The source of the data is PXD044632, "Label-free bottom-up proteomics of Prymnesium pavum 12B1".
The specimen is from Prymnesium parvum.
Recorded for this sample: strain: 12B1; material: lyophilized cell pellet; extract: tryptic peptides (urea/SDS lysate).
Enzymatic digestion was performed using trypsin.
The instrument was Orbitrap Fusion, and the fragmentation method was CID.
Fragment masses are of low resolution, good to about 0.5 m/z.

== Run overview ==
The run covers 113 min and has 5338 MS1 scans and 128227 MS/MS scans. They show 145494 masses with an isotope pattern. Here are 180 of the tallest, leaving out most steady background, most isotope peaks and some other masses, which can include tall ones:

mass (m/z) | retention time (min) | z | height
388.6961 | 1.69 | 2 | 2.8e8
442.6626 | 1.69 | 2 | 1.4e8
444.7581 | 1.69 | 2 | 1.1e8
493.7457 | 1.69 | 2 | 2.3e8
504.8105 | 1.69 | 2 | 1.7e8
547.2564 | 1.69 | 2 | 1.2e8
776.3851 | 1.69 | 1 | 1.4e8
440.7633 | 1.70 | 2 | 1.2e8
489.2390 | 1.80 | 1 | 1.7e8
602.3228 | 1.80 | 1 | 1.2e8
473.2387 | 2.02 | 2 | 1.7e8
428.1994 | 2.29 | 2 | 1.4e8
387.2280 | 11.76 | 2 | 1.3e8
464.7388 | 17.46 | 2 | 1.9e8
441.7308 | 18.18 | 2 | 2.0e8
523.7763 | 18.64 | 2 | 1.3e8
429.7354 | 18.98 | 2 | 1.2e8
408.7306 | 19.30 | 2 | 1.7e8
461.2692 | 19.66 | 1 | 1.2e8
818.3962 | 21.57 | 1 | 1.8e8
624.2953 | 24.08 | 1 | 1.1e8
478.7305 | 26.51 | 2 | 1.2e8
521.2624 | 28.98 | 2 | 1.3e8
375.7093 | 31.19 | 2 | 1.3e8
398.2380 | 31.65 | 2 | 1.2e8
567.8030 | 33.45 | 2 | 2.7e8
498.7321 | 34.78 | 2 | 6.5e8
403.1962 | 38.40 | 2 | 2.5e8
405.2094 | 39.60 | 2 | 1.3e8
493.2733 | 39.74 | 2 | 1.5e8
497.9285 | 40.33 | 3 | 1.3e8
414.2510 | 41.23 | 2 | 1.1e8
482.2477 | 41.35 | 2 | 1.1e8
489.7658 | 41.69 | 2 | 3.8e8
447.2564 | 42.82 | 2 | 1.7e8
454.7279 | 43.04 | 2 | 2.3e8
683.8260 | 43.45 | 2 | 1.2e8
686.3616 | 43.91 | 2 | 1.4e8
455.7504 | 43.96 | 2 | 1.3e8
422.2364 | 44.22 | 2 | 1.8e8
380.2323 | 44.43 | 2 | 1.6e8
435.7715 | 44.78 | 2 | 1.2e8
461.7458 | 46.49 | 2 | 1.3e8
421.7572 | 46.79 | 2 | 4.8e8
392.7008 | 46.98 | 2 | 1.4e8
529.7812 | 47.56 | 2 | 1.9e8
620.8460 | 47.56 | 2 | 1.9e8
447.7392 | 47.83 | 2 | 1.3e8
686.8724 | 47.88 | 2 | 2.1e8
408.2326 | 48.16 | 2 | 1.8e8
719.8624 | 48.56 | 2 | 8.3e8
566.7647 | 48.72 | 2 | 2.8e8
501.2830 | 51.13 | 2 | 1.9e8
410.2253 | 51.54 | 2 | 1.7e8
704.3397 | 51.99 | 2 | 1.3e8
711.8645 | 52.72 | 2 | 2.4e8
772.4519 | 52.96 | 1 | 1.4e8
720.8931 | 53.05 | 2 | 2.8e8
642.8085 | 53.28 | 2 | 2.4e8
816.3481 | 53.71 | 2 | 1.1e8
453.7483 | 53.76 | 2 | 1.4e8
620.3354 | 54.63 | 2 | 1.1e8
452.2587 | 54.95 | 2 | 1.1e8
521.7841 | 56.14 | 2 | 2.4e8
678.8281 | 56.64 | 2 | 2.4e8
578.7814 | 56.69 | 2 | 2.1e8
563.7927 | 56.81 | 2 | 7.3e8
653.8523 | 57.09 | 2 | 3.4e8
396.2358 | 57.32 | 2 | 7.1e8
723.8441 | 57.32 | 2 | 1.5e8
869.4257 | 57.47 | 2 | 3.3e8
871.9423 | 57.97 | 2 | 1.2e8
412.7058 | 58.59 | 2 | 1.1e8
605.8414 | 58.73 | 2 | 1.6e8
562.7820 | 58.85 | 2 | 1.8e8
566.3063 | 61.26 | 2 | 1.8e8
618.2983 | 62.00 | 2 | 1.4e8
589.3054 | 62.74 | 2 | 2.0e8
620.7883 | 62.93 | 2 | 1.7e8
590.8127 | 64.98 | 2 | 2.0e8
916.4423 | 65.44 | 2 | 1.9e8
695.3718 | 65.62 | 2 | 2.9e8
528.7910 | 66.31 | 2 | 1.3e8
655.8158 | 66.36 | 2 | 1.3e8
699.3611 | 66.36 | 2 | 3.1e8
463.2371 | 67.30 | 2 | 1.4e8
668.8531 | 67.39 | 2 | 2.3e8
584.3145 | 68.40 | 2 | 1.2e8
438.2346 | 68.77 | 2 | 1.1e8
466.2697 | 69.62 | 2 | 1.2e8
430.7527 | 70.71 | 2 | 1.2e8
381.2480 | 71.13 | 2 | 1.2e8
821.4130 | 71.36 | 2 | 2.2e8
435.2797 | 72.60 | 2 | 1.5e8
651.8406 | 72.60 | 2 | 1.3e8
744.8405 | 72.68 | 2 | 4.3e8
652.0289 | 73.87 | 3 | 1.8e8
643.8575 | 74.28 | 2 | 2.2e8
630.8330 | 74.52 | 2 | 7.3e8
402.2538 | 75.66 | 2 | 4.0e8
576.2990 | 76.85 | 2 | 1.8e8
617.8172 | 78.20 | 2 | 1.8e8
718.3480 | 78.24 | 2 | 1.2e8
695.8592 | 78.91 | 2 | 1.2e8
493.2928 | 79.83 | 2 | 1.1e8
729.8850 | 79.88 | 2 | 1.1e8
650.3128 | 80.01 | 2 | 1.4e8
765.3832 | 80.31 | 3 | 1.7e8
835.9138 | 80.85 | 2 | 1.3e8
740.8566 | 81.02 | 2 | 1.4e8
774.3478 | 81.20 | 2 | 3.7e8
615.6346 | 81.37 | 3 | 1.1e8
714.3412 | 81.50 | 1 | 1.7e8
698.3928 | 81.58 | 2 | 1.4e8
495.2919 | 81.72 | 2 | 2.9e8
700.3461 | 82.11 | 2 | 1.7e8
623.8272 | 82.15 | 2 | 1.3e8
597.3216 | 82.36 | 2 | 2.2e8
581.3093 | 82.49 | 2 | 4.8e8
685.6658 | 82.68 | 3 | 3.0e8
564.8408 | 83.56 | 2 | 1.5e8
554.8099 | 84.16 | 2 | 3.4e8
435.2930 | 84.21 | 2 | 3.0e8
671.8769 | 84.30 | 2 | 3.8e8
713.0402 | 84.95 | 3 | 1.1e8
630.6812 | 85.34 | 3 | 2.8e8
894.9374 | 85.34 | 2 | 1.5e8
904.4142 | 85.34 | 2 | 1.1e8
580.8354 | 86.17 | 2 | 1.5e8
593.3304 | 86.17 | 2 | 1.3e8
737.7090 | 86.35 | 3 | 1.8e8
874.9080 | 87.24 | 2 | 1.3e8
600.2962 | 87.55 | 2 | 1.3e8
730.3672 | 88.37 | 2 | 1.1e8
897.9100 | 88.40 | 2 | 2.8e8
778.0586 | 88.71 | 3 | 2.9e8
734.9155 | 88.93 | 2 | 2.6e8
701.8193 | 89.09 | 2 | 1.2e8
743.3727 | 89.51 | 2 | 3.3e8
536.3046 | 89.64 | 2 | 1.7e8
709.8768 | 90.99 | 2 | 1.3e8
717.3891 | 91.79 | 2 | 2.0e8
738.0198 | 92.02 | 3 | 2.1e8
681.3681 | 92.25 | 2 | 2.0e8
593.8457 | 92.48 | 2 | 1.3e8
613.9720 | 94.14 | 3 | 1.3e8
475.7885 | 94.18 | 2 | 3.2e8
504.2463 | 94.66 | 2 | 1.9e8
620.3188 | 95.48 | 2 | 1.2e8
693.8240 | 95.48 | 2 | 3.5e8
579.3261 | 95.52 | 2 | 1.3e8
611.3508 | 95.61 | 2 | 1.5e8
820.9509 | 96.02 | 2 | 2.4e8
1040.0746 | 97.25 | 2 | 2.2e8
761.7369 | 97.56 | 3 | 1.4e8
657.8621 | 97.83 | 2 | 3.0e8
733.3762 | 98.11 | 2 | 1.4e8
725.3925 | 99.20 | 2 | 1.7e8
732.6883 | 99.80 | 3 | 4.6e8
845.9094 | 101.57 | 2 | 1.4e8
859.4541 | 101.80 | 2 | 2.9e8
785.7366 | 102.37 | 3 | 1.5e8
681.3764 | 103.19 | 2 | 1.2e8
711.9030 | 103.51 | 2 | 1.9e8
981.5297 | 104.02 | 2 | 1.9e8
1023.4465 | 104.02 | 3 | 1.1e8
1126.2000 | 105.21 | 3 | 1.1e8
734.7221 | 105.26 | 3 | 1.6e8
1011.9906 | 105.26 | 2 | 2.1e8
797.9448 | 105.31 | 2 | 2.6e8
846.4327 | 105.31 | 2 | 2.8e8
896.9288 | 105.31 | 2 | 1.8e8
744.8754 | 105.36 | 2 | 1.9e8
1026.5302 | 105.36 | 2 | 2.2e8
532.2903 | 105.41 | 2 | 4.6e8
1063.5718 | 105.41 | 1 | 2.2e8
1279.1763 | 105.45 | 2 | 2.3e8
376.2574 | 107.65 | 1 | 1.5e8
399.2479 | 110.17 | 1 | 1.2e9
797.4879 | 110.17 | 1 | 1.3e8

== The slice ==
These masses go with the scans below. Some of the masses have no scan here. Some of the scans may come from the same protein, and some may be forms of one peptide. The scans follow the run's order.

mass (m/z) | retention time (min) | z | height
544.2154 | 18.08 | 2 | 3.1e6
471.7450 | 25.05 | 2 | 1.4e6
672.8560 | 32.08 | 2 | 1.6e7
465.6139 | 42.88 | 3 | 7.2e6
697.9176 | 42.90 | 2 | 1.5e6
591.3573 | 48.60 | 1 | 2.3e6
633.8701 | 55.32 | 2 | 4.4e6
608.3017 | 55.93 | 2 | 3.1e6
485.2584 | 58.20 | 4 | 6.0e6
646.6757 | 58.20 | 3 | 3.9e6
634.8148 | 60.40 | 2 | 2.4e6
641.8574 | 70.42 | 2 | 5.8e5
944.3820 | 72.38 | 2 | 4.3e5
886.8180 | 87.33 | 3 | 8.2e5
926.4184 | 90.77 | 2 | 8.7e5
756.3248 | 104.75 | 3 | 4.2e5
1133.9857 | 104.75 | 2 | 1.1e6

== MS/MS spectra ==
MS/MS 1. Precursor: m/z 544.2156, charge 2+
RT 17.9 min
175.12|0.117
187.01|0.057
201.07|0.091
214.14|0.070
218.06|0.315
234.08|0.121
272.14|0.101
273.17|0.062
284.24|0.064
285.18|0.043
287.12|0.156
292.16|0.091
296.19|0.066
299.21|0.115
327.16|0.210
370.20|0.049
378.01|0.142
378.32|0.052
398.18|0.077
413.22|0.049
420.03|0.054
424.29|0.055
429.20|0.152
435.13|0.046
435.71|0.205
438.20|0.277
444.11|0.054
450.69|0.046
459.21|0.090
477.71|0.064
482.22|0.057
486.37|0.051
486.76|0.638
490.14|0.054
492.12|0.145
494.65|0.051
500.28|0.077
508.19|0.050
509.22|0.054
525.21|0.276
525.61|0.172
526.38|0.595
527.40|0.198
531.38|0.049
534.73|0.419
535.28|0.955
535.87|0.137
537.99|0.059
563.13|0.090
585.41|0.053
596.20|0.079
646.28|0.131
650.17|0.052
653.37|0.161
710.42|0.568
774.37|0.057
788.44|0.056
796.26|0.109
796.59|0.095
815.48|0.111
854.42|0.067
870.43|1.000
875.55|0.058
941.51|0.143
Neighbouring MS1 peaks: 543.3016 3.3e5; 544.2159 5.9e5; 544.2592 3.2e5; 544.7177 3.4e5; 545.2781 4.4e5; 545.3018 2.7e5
Matched peaks:
234.08 y2 +SK
438.20 y4 +GF
525.21 y5 +S
596.20 y6 +A
653.37 y7 +G
327.16 y7^2
710.42 y8 +G
870.43 y9 +C(+57.02)
435.71 y9^2
218.06 b2 +GC(+57.02)
378.01 b3 +C(+57.02)
435.13 b4 +G
492.12 b5 +G
563.13 b6 +A
650.17 b7 +S
854.42 b9 +GF
941.51 b10 +S
508.19 y5-NH3
535.28 precursor-H2O^2
ID: GC(+57.02)C(+57.02)GGASGFSK
How sure: 99%
From: Uncharacterized protein (AB1Y20_002485, A0AB34JAR8)

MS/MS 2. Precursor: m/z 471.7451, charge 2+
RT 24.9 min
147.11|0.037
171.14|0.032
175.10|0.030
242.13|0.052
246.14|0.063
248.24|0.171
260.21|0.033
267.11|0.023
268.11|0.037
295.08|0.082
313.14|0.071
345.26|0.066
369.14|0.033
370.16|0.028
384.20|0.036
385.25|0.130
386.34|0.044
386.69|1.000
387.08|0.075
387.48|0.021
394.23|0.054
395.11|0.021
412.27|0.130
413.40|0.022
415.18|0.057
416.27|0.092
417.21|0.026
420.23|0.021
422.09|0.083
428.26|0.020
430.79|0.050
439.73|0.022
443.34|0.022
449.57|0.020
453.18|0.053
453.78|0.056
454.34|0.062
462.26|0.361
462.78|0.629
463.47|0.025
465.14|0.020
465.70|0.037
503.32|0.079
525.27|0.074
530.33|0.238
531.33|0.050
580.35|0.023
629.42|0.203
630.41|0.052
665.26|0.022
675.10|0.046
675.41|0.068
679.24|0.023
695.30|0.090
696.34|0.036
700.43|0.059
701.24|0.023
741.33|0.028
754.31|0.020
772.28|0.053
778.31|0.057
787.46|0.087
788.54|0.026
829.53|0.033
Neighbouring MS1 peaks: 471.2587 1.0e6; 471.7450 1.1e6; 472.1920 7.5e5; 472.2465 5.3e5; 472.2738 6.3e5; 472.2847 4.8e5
Matched peaks:
147.11 y1 +K
248.24 y2 +T
420.23 y4 +GD
675.41 y7 +PGT
386.69 y8^2 +P
829.53 y9 +G
171.14 b2 +LG
268.11 b3 +P
422.09 b5 +PG
580.35 b7 +TG
695.30 b8 +D
345.26 y3-H2O
503.32 y5-H2O
754.31 y8-H2O
778.31 b9-H2O
462.78 precursor-H2O^2
696.34 b8 13C
ID: LGPPGTGDTK
How sure: 99%
From: Uncharacterized protein (AB1Y20_002485, A0AB34JAR8)

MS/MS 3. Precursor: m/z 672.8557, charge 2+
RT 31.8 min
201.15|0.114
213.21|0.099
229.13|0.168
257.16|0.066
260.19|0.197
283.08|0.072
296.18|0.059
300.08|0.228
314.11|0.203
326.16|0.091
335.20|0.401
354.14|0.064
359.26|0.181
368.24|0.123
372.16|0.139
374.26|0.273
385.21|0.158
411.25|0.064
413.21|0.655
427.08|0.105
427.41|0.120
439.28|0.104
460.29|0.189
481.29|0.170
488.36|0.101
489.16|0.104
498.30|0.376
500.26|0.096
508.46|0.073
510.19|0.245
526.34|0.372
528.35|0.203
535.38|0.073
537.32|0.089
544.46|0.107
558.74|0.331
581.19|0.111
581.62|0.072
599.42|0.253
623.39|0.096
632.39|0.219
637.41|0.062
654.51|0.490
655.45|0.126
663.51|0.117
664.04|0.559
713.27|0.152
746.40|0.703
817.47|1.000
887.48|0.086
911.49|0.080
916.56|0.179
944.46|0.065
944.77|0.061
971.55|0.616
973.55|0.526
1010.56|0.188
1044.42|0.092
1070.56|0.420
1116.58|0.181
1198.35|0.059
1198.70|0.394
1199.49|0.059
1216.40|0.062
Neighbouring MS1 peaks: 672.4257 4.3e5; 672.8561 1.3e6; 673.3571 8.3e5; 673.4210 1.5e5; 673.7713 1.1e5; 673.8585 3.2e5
Matched peaks:
335.20 y3 +STK
535.38 y5 +TV
632.39 y6 +P
746.40 y7 +N
817.47 y8 +A
916.56 y9 +V
973.55 y10 +G
558.74 y12^2 +AA
637.41 y14^2 +AS
372.16 b5
528.35 b7 +GV
599.42 b8 +A
713.27 b9 +N
911.49 b11 +PT
1010.56 b12 +V
1198.70 b14 +ST
283.08 b4-H2O
354.14 b5-H2O
411.25 b6-H2O
664.04 precursor-H2O^2
ID: AASAAGVANPTVSTK
How sure: 99%
From: Uncharacterized protein (AB1Y20_011260, A0AB34IPK7)

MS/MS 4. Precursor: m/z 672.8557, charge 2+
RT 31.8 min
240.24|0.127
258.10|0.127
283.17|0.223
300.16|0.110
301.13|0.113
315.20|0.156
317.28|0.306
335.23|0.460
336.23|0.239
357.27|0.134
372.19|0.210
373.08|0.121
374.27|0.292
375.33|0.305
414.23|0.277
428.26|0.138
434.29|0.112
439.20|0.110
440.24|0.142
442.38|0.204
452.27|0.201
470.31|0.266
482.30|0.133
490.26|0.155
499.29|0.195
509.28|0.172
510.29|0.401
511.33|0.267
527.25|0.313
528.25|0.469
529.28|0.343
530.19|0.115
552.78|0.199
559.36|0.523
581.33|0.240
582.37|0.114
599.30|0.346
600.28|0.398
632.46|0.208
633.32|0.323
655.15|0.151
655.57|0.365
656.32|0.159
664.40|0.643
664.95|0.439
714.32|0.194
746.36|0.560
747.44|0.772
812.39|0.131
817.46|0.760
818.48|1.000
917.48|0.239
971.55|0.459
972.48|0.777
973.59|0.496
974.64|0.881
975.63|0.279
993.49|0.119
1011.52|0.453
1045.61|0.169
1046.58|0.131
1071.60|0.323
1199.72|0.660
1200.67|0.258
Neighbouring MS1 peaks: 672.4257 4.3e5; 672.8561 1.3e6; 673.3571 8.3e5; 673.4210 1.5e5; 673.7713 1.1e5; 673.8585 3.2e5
Same precursor as scan 3 and at about the same time. Shared peaks include that scan's b5, b7, b8, y3, y6, y7 and y8.
Matched peaks:
335.23 y3 +STK
434.29 y4 +V
632.46 y6 +PT
746.36 y7 +N
817.46 y8 +A
301.13 b4
372.19 b5 +A
528.25 b7 +GV
599.30 b8 +A
283.17 b4-H2O
510.29 b7-H2O
581.33 b8-H2O
993.49 b12-NH3
582.37 b8-H2O 13C
ID: AASAAGVANPTVSTK
How sure: 99%
From: Uncharacterized protein (AB1Y20_011260, A0AB34IPK7)

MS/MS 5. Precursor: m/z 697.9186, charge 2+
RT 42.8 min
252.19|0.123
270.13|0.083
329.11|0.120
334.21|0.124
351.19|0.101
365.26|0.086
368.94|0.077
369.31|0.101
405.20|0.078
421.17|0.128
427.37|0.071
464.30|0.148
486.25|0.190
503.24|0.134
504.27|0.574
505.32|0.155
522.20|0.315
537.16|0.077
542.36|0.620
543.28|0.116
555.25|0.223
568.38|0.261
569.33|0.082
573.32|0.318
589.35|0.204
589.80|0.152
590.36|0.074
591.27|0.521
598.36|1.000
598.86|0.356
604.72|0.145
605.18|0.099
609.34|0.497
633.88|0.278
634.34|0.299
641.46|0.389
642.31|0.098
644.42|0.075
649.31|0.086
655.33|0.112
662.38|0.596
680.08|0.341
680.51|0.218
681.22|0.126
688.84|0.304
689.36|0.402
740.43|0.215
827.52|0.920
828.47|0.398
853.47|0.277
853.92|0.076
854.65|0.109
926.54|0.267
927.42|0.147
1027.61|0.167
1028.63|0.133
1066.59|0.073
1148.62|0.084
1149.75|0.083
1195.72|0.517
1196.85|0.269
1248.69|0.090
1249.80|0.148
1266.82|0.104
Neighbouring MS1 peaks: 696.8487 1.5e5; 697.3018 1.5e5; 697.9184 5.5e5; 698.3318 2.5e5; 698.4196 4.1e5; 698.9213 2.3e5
Matched peaks:
542.36 y6
641.46 y7 +V
740.43 y8 +V
827.52 y9 +S
926.54 y10 +V
1027.61 y11 +T
1195.72 y13 +PA
598.36 y13^2
1266.82 y14 +A
633.88 y14^2
568.38 b6
655.33 b7 +S
853.47 b9 +VV
1248.69 b14
405.20 y9-H2O^2
351.19 b4-NH3
368.94 b8-H2O^2
689.36 precursor-H2O^2
543.28 y6 13C
569.33 b6 13C
642.31 y7 13C
828.47 y9 13C
927.42 y10 13C
1028.63 y11 13C
1196.85 y13 13C
ID: KAPATVSVVPAGAVK
How sure: 99%
From: Uncharacterized protein (AB1Y20_011260, A0AB34IPK7)

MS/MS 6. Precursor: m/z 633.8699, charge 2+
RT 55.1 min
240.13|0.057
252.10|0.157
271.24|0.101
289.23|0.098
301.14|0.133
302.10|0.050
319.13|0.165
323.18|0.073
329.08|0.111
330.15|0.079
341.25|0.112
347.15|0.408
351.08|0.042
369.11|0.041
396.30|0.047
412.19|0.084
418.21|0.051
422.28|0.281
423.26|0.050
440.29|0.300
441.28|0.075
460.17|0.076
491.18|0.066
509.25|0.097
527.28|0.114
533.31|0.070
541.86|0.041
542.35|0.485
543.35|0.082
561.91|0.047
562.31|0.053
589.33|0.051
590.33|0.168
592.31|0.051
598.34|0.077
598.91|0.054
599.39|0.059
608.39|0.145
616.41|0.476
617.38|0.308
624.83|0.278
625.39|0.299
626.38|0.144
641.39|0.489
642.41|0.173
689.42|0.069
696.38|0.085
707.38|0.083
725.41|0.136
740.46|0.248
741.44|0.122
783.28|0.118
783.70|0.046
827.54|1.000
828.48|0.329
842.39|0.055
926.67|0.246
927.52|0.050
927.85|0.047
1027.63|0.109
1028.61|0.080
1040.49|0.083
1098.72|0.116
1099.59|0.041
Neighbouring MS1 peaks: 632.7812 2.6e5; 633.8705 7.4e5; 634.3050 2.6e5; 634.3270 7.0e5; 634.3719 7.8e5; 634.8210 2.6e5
Relative to scan 5, this peptide measures about 128.10 Da lighter. Recurring here: scan 5's y6, y7, y8, y9, y10 and y11. Moved by the same mass: that scan's b6 to 440.29 (b5 here), b7 to 527.28 (b6 here), b9 to 725.41 (b8 here).
Matched peaks:
542.35 y6
641.39 y7 +V
740.46 y8 +V
827.54 y9 +S
926.67 y10 +V
1027.63 y11 +T
1098.72 y12 +A
240.13 b3 +APA
341.25 b4 +T
440.29 b5 +V
527.28 b6 +S
626.38 b7 +V
725.41 b8 +V
323.18 b4-H2O
422.28 b5-H2O
509.25 b6-H2O
608.39 b7-H2O
707.38 b8-H2O
412.19 a5
624.83 precursor-H2O^2
441.28 b5 13C
543.35 y6 13C
642.41 y7 13C
741.44 y8 13C
828.48 y9 13C
927.52 y10 13C
1028.61 y11 13C
1099.59 y12 13C
ID: APATVSVVPAGAVK
How sure: 99%
From: Uncharacterized protein (AB1Y20_011260, A0AB34IPK7)

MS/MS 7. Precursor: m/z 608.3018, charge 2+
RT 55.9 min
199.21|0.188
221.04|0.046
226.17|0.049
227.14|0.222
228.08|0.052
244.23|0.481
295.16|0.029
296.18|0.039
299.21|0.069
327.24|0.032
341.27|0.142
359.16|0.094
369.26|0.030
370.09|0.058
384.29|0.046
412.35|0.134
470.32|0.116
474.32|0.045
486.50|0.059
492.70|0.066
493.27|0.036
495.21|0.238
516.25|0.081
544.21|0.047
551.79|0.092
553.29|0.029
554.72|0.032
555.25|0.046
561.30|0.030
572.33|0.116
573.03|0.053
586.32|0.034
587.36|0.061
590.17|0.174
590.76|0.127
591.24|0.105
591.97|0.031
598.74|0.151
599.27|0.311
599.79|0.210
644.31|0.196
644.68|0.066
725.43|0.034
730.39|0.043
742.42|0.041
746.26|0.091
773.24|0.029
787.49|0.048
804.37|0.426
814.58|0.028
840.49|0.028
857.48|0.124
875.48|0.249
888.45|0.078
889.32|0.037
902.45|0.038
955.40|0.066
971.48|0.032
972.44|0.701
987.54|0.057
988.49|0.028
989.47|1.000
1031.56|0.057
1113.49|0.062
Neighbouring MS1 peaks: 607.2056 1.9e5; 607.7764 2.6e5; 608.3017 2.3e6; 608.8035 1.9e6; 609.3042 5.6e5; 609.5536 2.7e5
Matched peaks:
244.23 y2 +PK
359.16 y3 +D
474.32 y4 +D
587.36 y5 +L
644.31 y6 +G
804.37 y7 +C(+57.02)
875.48 y8 +A
989.47 y9 +N
495.21 y9^2
551.79 y10^2 +L
341.27 b3 +LLN
412.35 b4 +A
572.33 b5 +C(+57.02)
742.42 b7 +GL
857.48 b8 +D
972.44 b9 +D
226.17 y2-H2O
971.48 y9-H2O
555.25 b5-NH3
725.43 b7-NH3
840.49 b8-NH3
955.40 b9-NH3
199.21 a2
384.29 a4
227.14 b2 or y2-NH3
599.27 precursor-H2O^2
ID: LLNAC(+57.02)GLDDPK
How sure: 99%
From: Uncharacterized protein (AB1Y20_011260, A0AB34IPK7)

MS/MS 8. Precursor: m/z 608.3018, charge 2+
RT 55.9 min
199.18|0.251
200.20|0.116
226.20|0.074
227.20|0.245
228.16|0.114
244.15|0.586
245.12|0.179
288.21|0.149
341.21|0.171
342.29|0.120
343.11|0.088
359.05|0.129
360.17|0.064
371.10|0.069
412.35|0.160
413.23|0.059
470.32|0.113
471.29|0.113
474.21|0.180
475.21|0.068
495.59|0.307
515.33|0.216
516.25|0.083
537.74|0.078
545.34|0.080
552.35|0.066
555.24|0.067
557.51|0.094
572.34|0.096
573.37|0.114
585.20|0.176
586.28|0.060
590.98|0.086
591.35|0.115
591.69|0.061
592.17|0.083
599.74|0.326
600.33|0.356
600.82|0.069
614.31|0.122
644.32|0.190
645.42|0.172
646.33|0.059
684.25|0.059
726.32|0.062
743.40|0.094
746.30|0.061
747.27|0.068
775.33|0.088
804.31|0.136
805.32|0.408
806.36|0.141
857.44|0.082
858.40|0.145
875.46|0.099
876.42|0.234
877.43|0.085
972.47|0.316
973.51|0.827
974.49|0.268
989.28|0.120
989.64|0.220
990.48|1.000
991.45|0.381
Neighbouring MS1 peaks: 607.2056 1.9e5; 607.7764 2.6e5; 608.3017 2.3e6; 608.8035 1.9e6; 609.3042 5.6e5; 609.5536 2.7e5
The same precursor as scan 7 and at about the same time. Shared peaks include that scan's b9, y2, y3, y4, y6, y7, y8 and y9^2.
Matched peaks:
244.15 y2 +PK
359.05 y3 +D
474.21 y4 +D
644.32 y6 +GL
804.31 y7 +C(+57.02)
875.46 y8 +A
495.59 y9^2 +N
227.20 b2 +LL
341.21 b3 +N
412.35 b4 +A
572.34 b5 +C(+57.02)
857.44 b8 +GLD
972.47 b9 +D
226.20 y2-H2O
858.40 y8-NH3
555.24 b5-NH3
199.18 a2
599.74 precursor-H2O^2
413.23 b4 13C
475.21 y4 13C
ID: LLNAC(+57.02)GLDDPK
How sure: 99%
From: Uncharacterized protein (AB1Y20_011260, A0AB34IPK7)

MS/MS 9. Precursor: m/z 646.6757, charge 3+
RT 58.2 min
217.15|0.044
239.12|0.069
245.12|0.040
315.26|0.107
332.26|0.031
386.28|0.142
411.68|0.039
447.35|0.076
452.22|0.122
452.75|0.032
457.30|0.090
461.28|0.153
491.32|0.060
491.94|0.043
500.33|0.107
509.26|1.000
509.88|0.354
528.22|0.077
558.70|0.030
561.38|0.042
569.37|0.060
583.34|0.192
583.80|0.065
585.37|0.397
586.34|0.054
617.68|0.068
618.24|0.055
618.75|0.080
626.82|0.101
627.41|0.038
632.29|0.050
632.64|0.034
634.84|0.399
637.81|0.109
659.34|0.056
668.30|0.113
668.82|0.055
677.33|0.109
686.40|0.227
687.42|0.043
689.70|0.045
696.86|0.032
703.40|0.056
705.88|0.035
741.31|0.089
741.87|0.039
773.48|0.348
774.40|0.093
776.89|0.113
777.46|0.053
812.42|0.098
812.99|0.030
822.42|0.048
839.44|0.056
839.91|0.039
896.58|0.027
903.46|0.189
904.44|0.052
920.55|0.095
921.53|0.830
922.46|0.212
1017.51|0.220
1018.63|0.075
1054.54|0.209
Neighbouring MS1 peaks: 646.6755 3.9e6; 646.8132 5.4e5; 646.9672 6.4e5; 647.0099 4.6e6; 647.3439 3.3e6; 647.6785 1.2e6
Matched peaks:
315.26 y3 +PAK
386.28 y4 +A
457.30 y5 +A
585.37 y7 +GA
686.40 y8 +T
773.48 y9 +S
920.55 y10 +F
1017.51 y11 +P
509.26 y11^2
839.44 y17^2
822.42 b7
921.53 b8 +V
583.34 b10^2 +PF
626.82 b11^2 +S
677.33 b12^2 +T
741.31 b14^2 +GA
776.89 b15^2 +A
812.42 b16^2 +A
896.58 b18^2 +PA
500.33 y11-H2O^2
668.30 b12-H2O^2 or y8-H2O
903.46 y10-NH3 or b8-H2O
586.34 y7 13C
687.42 y8 13C
774.40 y9 13C
922.46 b8 13C
ID: IFLHHSSVPFSTGAAAPAK
How sure: 99%
From: Uncharacterized protein (AB1Y20_011260, A0AB34IPK7)

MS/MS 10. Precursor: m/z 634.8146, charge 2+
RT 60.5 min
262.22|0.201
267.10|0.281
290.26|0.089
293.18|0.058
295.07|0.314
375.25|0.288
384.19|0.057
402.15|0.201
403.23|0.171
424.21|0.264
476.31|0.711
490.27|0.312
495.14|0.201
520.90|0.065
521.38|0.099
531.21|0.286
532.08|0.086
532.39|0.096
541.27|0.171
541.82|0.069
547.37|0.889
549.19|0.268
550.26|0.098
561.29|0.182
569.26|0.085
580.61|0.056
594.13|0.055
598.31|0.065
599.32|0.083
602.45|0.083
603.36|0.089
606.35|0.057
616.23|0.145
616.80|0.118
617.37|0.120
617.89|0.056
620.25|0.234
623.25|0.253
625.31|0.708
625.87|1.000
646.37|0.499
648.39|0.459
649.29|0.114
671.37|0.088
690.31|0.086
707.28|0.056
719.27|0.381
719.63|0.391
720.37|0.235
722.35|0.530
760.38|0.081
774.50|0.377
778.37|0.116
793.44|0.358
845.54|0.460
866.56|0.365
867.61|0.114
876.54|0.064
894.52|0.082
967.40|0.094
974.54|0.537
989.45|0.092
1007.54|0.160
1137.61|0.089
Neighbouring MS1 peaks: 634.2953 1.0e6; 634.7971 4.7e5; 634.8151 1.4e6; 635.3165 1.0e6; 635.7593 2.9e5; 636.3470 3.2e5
Matched peaks:
262.22 y2 +SR
375.25 y3 +L
476.31 y4 +T
547.37 y5 +A
646.37 y6 +V
774.50 y7 +Q
845.54 y8 +A
974.54 y9 +E
1137.61 y10 +Y
569.26 y10^2
295.07 b2 +MY
424.21 b3 +E
495.14 b4 +A
623.25 b5 +Q
722.35 b6 +V
793.44 b7 +A
894.52 b8 +T
1007.54 b9 +L
606.35 b5-NH3
876.54 b8-H2O
989.45 b9-H2O
267.10 a2
625.87 precursor-H2O^2
ID: MYEAQVATLSR
How sure: 99%
From: Uncharacterized protein (AB1Y20_002485, A0AB34JAR8)

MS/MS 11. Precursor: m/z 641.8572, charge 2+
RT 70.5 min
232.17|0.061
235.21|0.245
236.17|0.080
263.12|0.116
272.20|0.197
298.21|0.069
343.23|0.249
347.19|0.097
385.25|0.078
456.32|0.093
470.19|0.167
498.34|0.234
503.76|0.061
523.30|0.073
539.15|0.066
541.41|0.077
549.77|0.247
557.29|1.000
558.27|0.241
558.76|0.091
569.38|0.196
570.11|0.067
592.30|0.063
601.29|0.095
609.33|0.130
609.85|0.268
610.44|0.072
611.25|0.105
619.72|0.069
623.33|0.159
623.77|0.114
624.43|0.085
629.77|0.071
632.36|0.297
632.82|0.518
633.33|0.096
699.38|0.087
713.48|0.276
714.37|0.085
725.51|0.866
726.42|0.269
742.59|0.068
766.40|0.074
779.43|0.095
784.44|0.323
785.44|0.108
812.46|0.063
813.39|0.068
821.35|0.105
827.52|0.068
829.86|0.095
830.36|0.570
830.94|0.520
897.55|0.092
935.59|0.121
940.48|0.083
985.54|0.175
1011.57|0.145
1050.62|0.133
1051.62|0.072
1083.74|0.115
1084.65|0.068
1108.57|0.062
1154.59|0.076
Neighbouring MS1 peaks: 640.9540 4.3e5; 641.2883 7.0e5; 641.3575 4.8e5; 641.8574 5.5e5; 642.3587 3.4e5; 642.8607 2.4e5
Matched peaks:
272.20 y2 +PR
343.23 y3 +A
456.32 y4 +L
557.29 y5 +T
813.39 y8 +ANA
985.54 y10 +GD
549.77 y11^2 +L
298.21 b3 +ALL
470.19 b5 +GD
541.41 b6 +A
726.42 b8 +NA
827.52 b9 +T
940.48 b10 +L
1011.57 b11 +A
1108.57 b12 +P
523.30 b6-H2O
632.82 precursor-H2O^2
558.27 y5 13C
ID: ALLGDANATLAPR
How sure: 99%
From: Uncharacterized protein (AB1Y20_011178, A0AB34IMF1)

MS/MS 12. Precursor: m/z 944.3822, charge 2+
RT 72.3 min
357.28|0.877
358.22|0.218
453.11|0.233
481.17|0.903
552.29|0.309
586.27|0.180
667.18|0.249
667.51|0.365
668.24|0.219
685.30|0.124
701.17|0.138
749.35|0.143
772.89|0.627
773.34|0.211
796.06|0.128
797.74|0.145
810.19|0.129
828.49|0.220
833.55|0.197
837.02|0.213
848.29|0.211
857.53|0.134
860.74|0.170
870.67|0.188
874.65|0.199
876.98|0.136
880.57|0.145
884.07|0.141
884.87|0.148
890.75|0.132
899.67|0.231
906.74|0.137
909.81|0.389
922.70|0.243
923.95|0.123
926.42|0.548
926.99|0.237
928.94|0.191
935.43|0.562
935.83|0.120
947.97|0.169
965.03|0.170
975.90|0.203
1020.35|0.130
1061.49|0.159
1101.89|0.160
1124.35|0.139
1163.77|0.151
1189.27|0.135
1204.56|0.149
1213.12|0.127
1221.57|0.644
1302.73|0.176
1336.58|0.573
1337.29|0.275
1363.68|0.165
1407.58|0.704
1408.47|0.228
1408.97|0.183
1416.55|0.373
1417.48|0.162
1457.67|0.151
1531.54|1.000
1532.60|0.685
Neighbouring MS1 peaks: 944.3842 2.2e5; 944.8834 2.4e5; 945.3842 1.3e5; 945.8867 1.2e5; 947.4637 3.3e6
Matched peaks:
357.28 y3 +PLK
586.27 y5 +ND
1061.49 y9
1221.57 y10 +C(+57.02)
1336.58 y11 +D
1407.58 y12 +A
772.89 y13^2 +H
481.17 b4
552.29 b5 +A
667.18 b6 +D
1189.27 b10
1416.55 b12 +IN
1531.54 b13 +D
1204.56 y10-NH3
935.43 precursor-H2O^2
358.22 y3 13C
1408.47 y12 13C
1417.48 b12 13C
1532.60 b13 13C
ID: C(+39.99)TVHADC(+57.02)DSC(+57.02)INDPLK
How sure: 70%
From: Uncharacterized protein (AB1Y20_002485, A0AB34JAR8), if the peptide is right

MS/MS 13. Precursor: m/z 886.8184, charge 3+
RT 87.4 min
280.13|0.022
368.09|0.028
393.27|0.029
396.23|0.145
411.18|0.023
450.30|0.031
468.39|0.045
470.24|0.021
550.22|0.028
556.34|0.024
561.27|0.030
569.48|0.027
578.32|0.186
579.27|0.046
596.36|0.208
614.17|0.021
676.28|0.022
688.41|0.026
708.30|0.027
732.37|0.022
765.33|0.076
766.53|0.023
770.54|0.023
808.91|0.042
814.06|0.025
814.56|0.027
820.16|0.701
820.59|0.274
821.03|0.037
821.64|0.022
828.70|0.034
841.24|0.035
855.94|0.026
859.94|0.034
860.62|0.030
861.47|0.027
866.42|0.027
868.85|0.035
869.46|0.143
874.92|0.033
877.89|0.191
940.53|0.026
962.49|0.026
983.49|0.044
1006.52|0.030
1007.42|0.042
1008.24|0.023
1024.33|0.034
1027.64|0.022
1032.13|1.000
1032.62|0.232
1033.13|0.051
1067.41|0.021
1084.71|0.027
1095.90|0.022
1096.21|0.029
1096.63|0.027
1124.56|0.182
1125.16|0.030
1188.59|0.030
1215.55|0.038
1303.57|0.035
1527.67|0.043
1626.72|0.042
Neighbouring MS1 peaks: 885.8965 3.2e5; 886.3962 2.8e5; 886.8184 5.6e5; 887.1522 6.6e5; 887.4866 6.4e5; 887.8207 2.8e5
Matched peaks:
556.34 y5
983.49 y21^2
1032.13 y22^2 +P
1096.21 y23^2 +Q
1124.56 y24^2 +G
820.16 y26^3 +PI
411.18 b4
468.39 b5 +G
596.36 b6 +Q
396.23 b8^2 +PP
280.13 b3-H2O
393.27 b4-H2O
450.30 b5-H2O
578.32 b6-H2O
ID: SLPIGQPPVTADSSGALLGAAAKPQVGR
How sure: 60%
From: ABM domain-containing protein (AB1Y20_018335, A0AB34JQH7), if the peptide is right

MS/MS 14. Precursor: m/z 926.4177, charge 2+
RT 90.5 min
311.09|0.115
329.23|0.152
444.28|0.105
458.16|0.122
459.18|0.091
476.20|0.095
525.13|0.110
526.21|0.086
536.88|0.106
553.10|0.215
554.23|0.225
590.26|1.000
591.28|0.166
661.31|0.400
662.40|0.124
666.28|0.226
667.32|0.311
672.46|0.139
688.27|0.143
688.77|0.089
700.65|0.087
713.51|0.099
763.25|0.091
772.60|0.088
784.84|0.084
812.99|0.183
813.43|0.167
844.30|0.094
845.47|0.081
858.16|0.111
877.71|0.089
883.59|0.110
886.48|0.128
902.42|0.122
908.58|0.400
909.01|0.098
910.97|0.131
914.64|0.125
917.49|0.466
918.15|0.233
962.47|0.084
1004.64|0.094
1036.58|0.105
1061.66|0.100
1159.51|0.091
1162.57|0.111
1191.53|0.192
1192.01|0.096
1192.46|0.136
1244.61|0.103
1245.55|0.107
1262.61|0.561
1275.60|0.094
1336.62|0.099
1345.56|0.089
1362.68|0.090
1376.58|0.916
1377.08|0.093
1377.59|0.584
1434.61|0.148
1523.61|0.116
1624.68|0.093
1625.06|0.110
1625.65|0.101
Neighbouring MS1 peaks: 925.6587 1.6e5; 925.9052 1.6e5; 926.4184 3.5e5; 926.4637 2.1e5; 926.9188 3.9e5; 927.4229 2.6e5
Matched peaks:
590.26 y4
661.31 y5 +A
1376.58 y11
688.77 y11^2
1523.61 y12 +F
1624.68 y13 +T
812.99 y13^2
329.23 b3 +VQT
476.20 b4 +F
688.27 b6 +PD
1191.53 b10
1262.61 b11 +A
311.09 b3-H2O
458.16 b4-H2O
1244.61 b11-H2O
1245.55 b11-NH3
917.49 precursor-H2O^2
591.28 y4 13C
662.40 y5 13C
ID: VQTFPDC(+57.02)ETIAPWC(+57.02)K
How sure: 99%
From: Uncharacterized protein (AB1Y20_002485, A0AB34JAR8)

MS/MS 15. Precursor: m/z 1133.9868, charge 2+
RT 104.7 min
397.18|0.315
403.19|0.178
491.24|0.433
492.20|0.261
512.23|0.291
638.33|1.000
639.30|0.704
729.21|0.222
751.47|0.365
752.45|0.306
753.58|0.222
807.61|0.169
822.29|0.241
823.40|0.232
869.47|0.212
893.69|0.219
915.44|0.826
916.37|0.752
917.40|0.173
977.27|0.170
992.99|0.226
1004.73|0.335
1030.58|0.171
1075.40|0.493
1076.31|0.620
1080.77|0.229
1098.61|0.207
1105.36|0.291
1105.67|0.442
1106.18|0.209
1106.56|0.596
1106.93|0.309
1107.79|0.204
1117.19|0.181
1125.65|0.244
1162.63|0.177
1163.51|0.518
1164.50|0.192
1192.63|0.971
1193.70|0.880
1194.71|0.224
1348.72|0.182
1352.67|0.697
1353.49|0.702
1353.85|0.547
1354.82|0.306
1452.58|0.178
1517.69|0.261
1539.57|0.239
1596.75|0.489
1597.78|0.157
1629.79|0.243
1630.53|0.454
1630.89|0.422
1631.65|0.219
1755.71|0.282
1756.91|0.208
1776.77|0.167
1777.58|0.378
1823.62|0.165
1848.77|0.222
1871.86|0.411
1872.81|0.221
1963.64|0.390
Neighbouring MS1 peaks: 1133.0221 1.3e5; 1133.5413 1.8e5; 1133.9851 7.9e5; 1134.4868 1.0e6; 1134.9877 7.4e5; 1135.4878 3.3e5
Matched peaks:
491.24 y5
638.33 y6 +F
751.47 y7 +I
893.69 y9 +AA
1105.67 y11 +PD
1192.63 y12 +S
1352.67 y13 +C(+57.02)
1755.71 y16 +C(+57.02)GW
397.18 b4
512.23 b5 +D
729.21 b7 +C(+57.02)G
915.44 b8 +W
1075.40 b9 +C(+57.02)
1629.79 b15
1776.77 b16 +F
403.19 y4-NH3
869.47 y16-H2O^2
1193.70 y12 13C
1353.49 y13 13C
ID: DPALDC(+57.02)GWC(+57.02)SPDAAIFADGTK
How sure: 99%
From: Uncharacterized protein (AB1Y20_002485, A0AB34JAR8)

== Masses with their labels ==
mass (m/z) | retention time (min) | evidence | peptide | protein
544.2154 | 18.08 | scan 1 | GC(+57.02)C(+57.02)GGASGFSK | Uncharacterized protein (A0AB34JAR8)
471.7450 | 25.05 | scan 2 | LGPPGTGDTK | Uncharacterized protein (A0AB34JAR8)
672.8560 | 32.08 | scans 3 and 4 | AASAAGVANPTVSTK | Uncharacterized protein (A0AB34IPK7)
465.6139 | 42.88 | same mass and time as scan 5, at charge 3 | KAPATVSVVPAGAVK | Uncharacterized protein (A0AB34IPK7)
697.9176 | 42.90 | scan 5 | KAPATVSVVPAGAVK | Uncharacterized protein (A0AB34IPK7)
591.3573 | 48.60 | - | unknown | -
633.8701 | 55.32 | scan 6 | APATVSVVPAGAVK | Uncharacterized protein (A0AB34IPK7)
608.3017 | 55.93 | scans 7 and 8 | LLNAC(+57.02)GLDDPK | Uncharacterized protein (A0AB34IPK7)
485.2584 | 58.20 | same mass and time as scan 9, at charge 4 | IFLHHSSVPFSTGAAAPAK | Uncharacterized protein (A0AB34IPK7)
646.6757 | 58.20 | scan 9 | IFLHHSSVPFSTGAAAPAK | Uncharacterized protein (A0AB34IPK7)
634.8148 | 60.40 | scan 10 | MYEAQVATLSR | Uncharacterized protein (A0AB34JAR8)
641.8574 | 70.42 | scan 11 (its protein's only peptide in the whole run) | ALLGDANATLAPR | Uncharacterized protein (A0AB34IMF1) (rests on one peptide)
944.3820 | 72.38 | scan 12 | C(+39.99)TVHADC(+57.02)DSC(+57.02)INDPLK (uncertain) | Uncharacterized protein (A0AB34JAR8), if the peptide is right
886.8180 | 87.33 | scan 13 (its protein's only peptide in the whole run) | SLPIGQPPVTADSSGALLGAAAKPQVGR (uncertain) | ABM domain-containing protein (A0AB34JQH7), if the peptide is right (rests on one peptide)
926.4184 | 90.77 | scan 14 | VQTFPDC(+57.02)ETIAPWC(+57.02)K | Uncharacterized protein (A0AB34JAR8)
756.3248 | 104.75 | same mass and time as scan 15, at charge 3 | DPALDC(+57.02)GWC(+57.02)SPDAAIFADGTK | Uncharacterized protein (A0AB34JAR8)
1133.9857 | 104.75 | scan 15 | DPALDC(+57.02)GWC(+57.02)SPDAAIFADGTK | Uncharacterized protein (A0AB34JAR8)

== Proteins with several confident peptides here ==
- Scans 1, 2, 10, 14 and 15: 5 peptides of Uncharacterized protein (AB1Y20_002485, A0AB34JAR8). These scans cover residues 34-54, 92-101, 190-200, 361-371 and 406-420 of its 686 residues. Scan 12 may belong here too.
- Scans 3, 4, 5, 6, 7, 8 and 9: 5 peptides of Uncharacterized protein (AB1Y20_011260, A0AB34IPK7). These scans cover residues 43-83 and 267-285 of its 296 residues.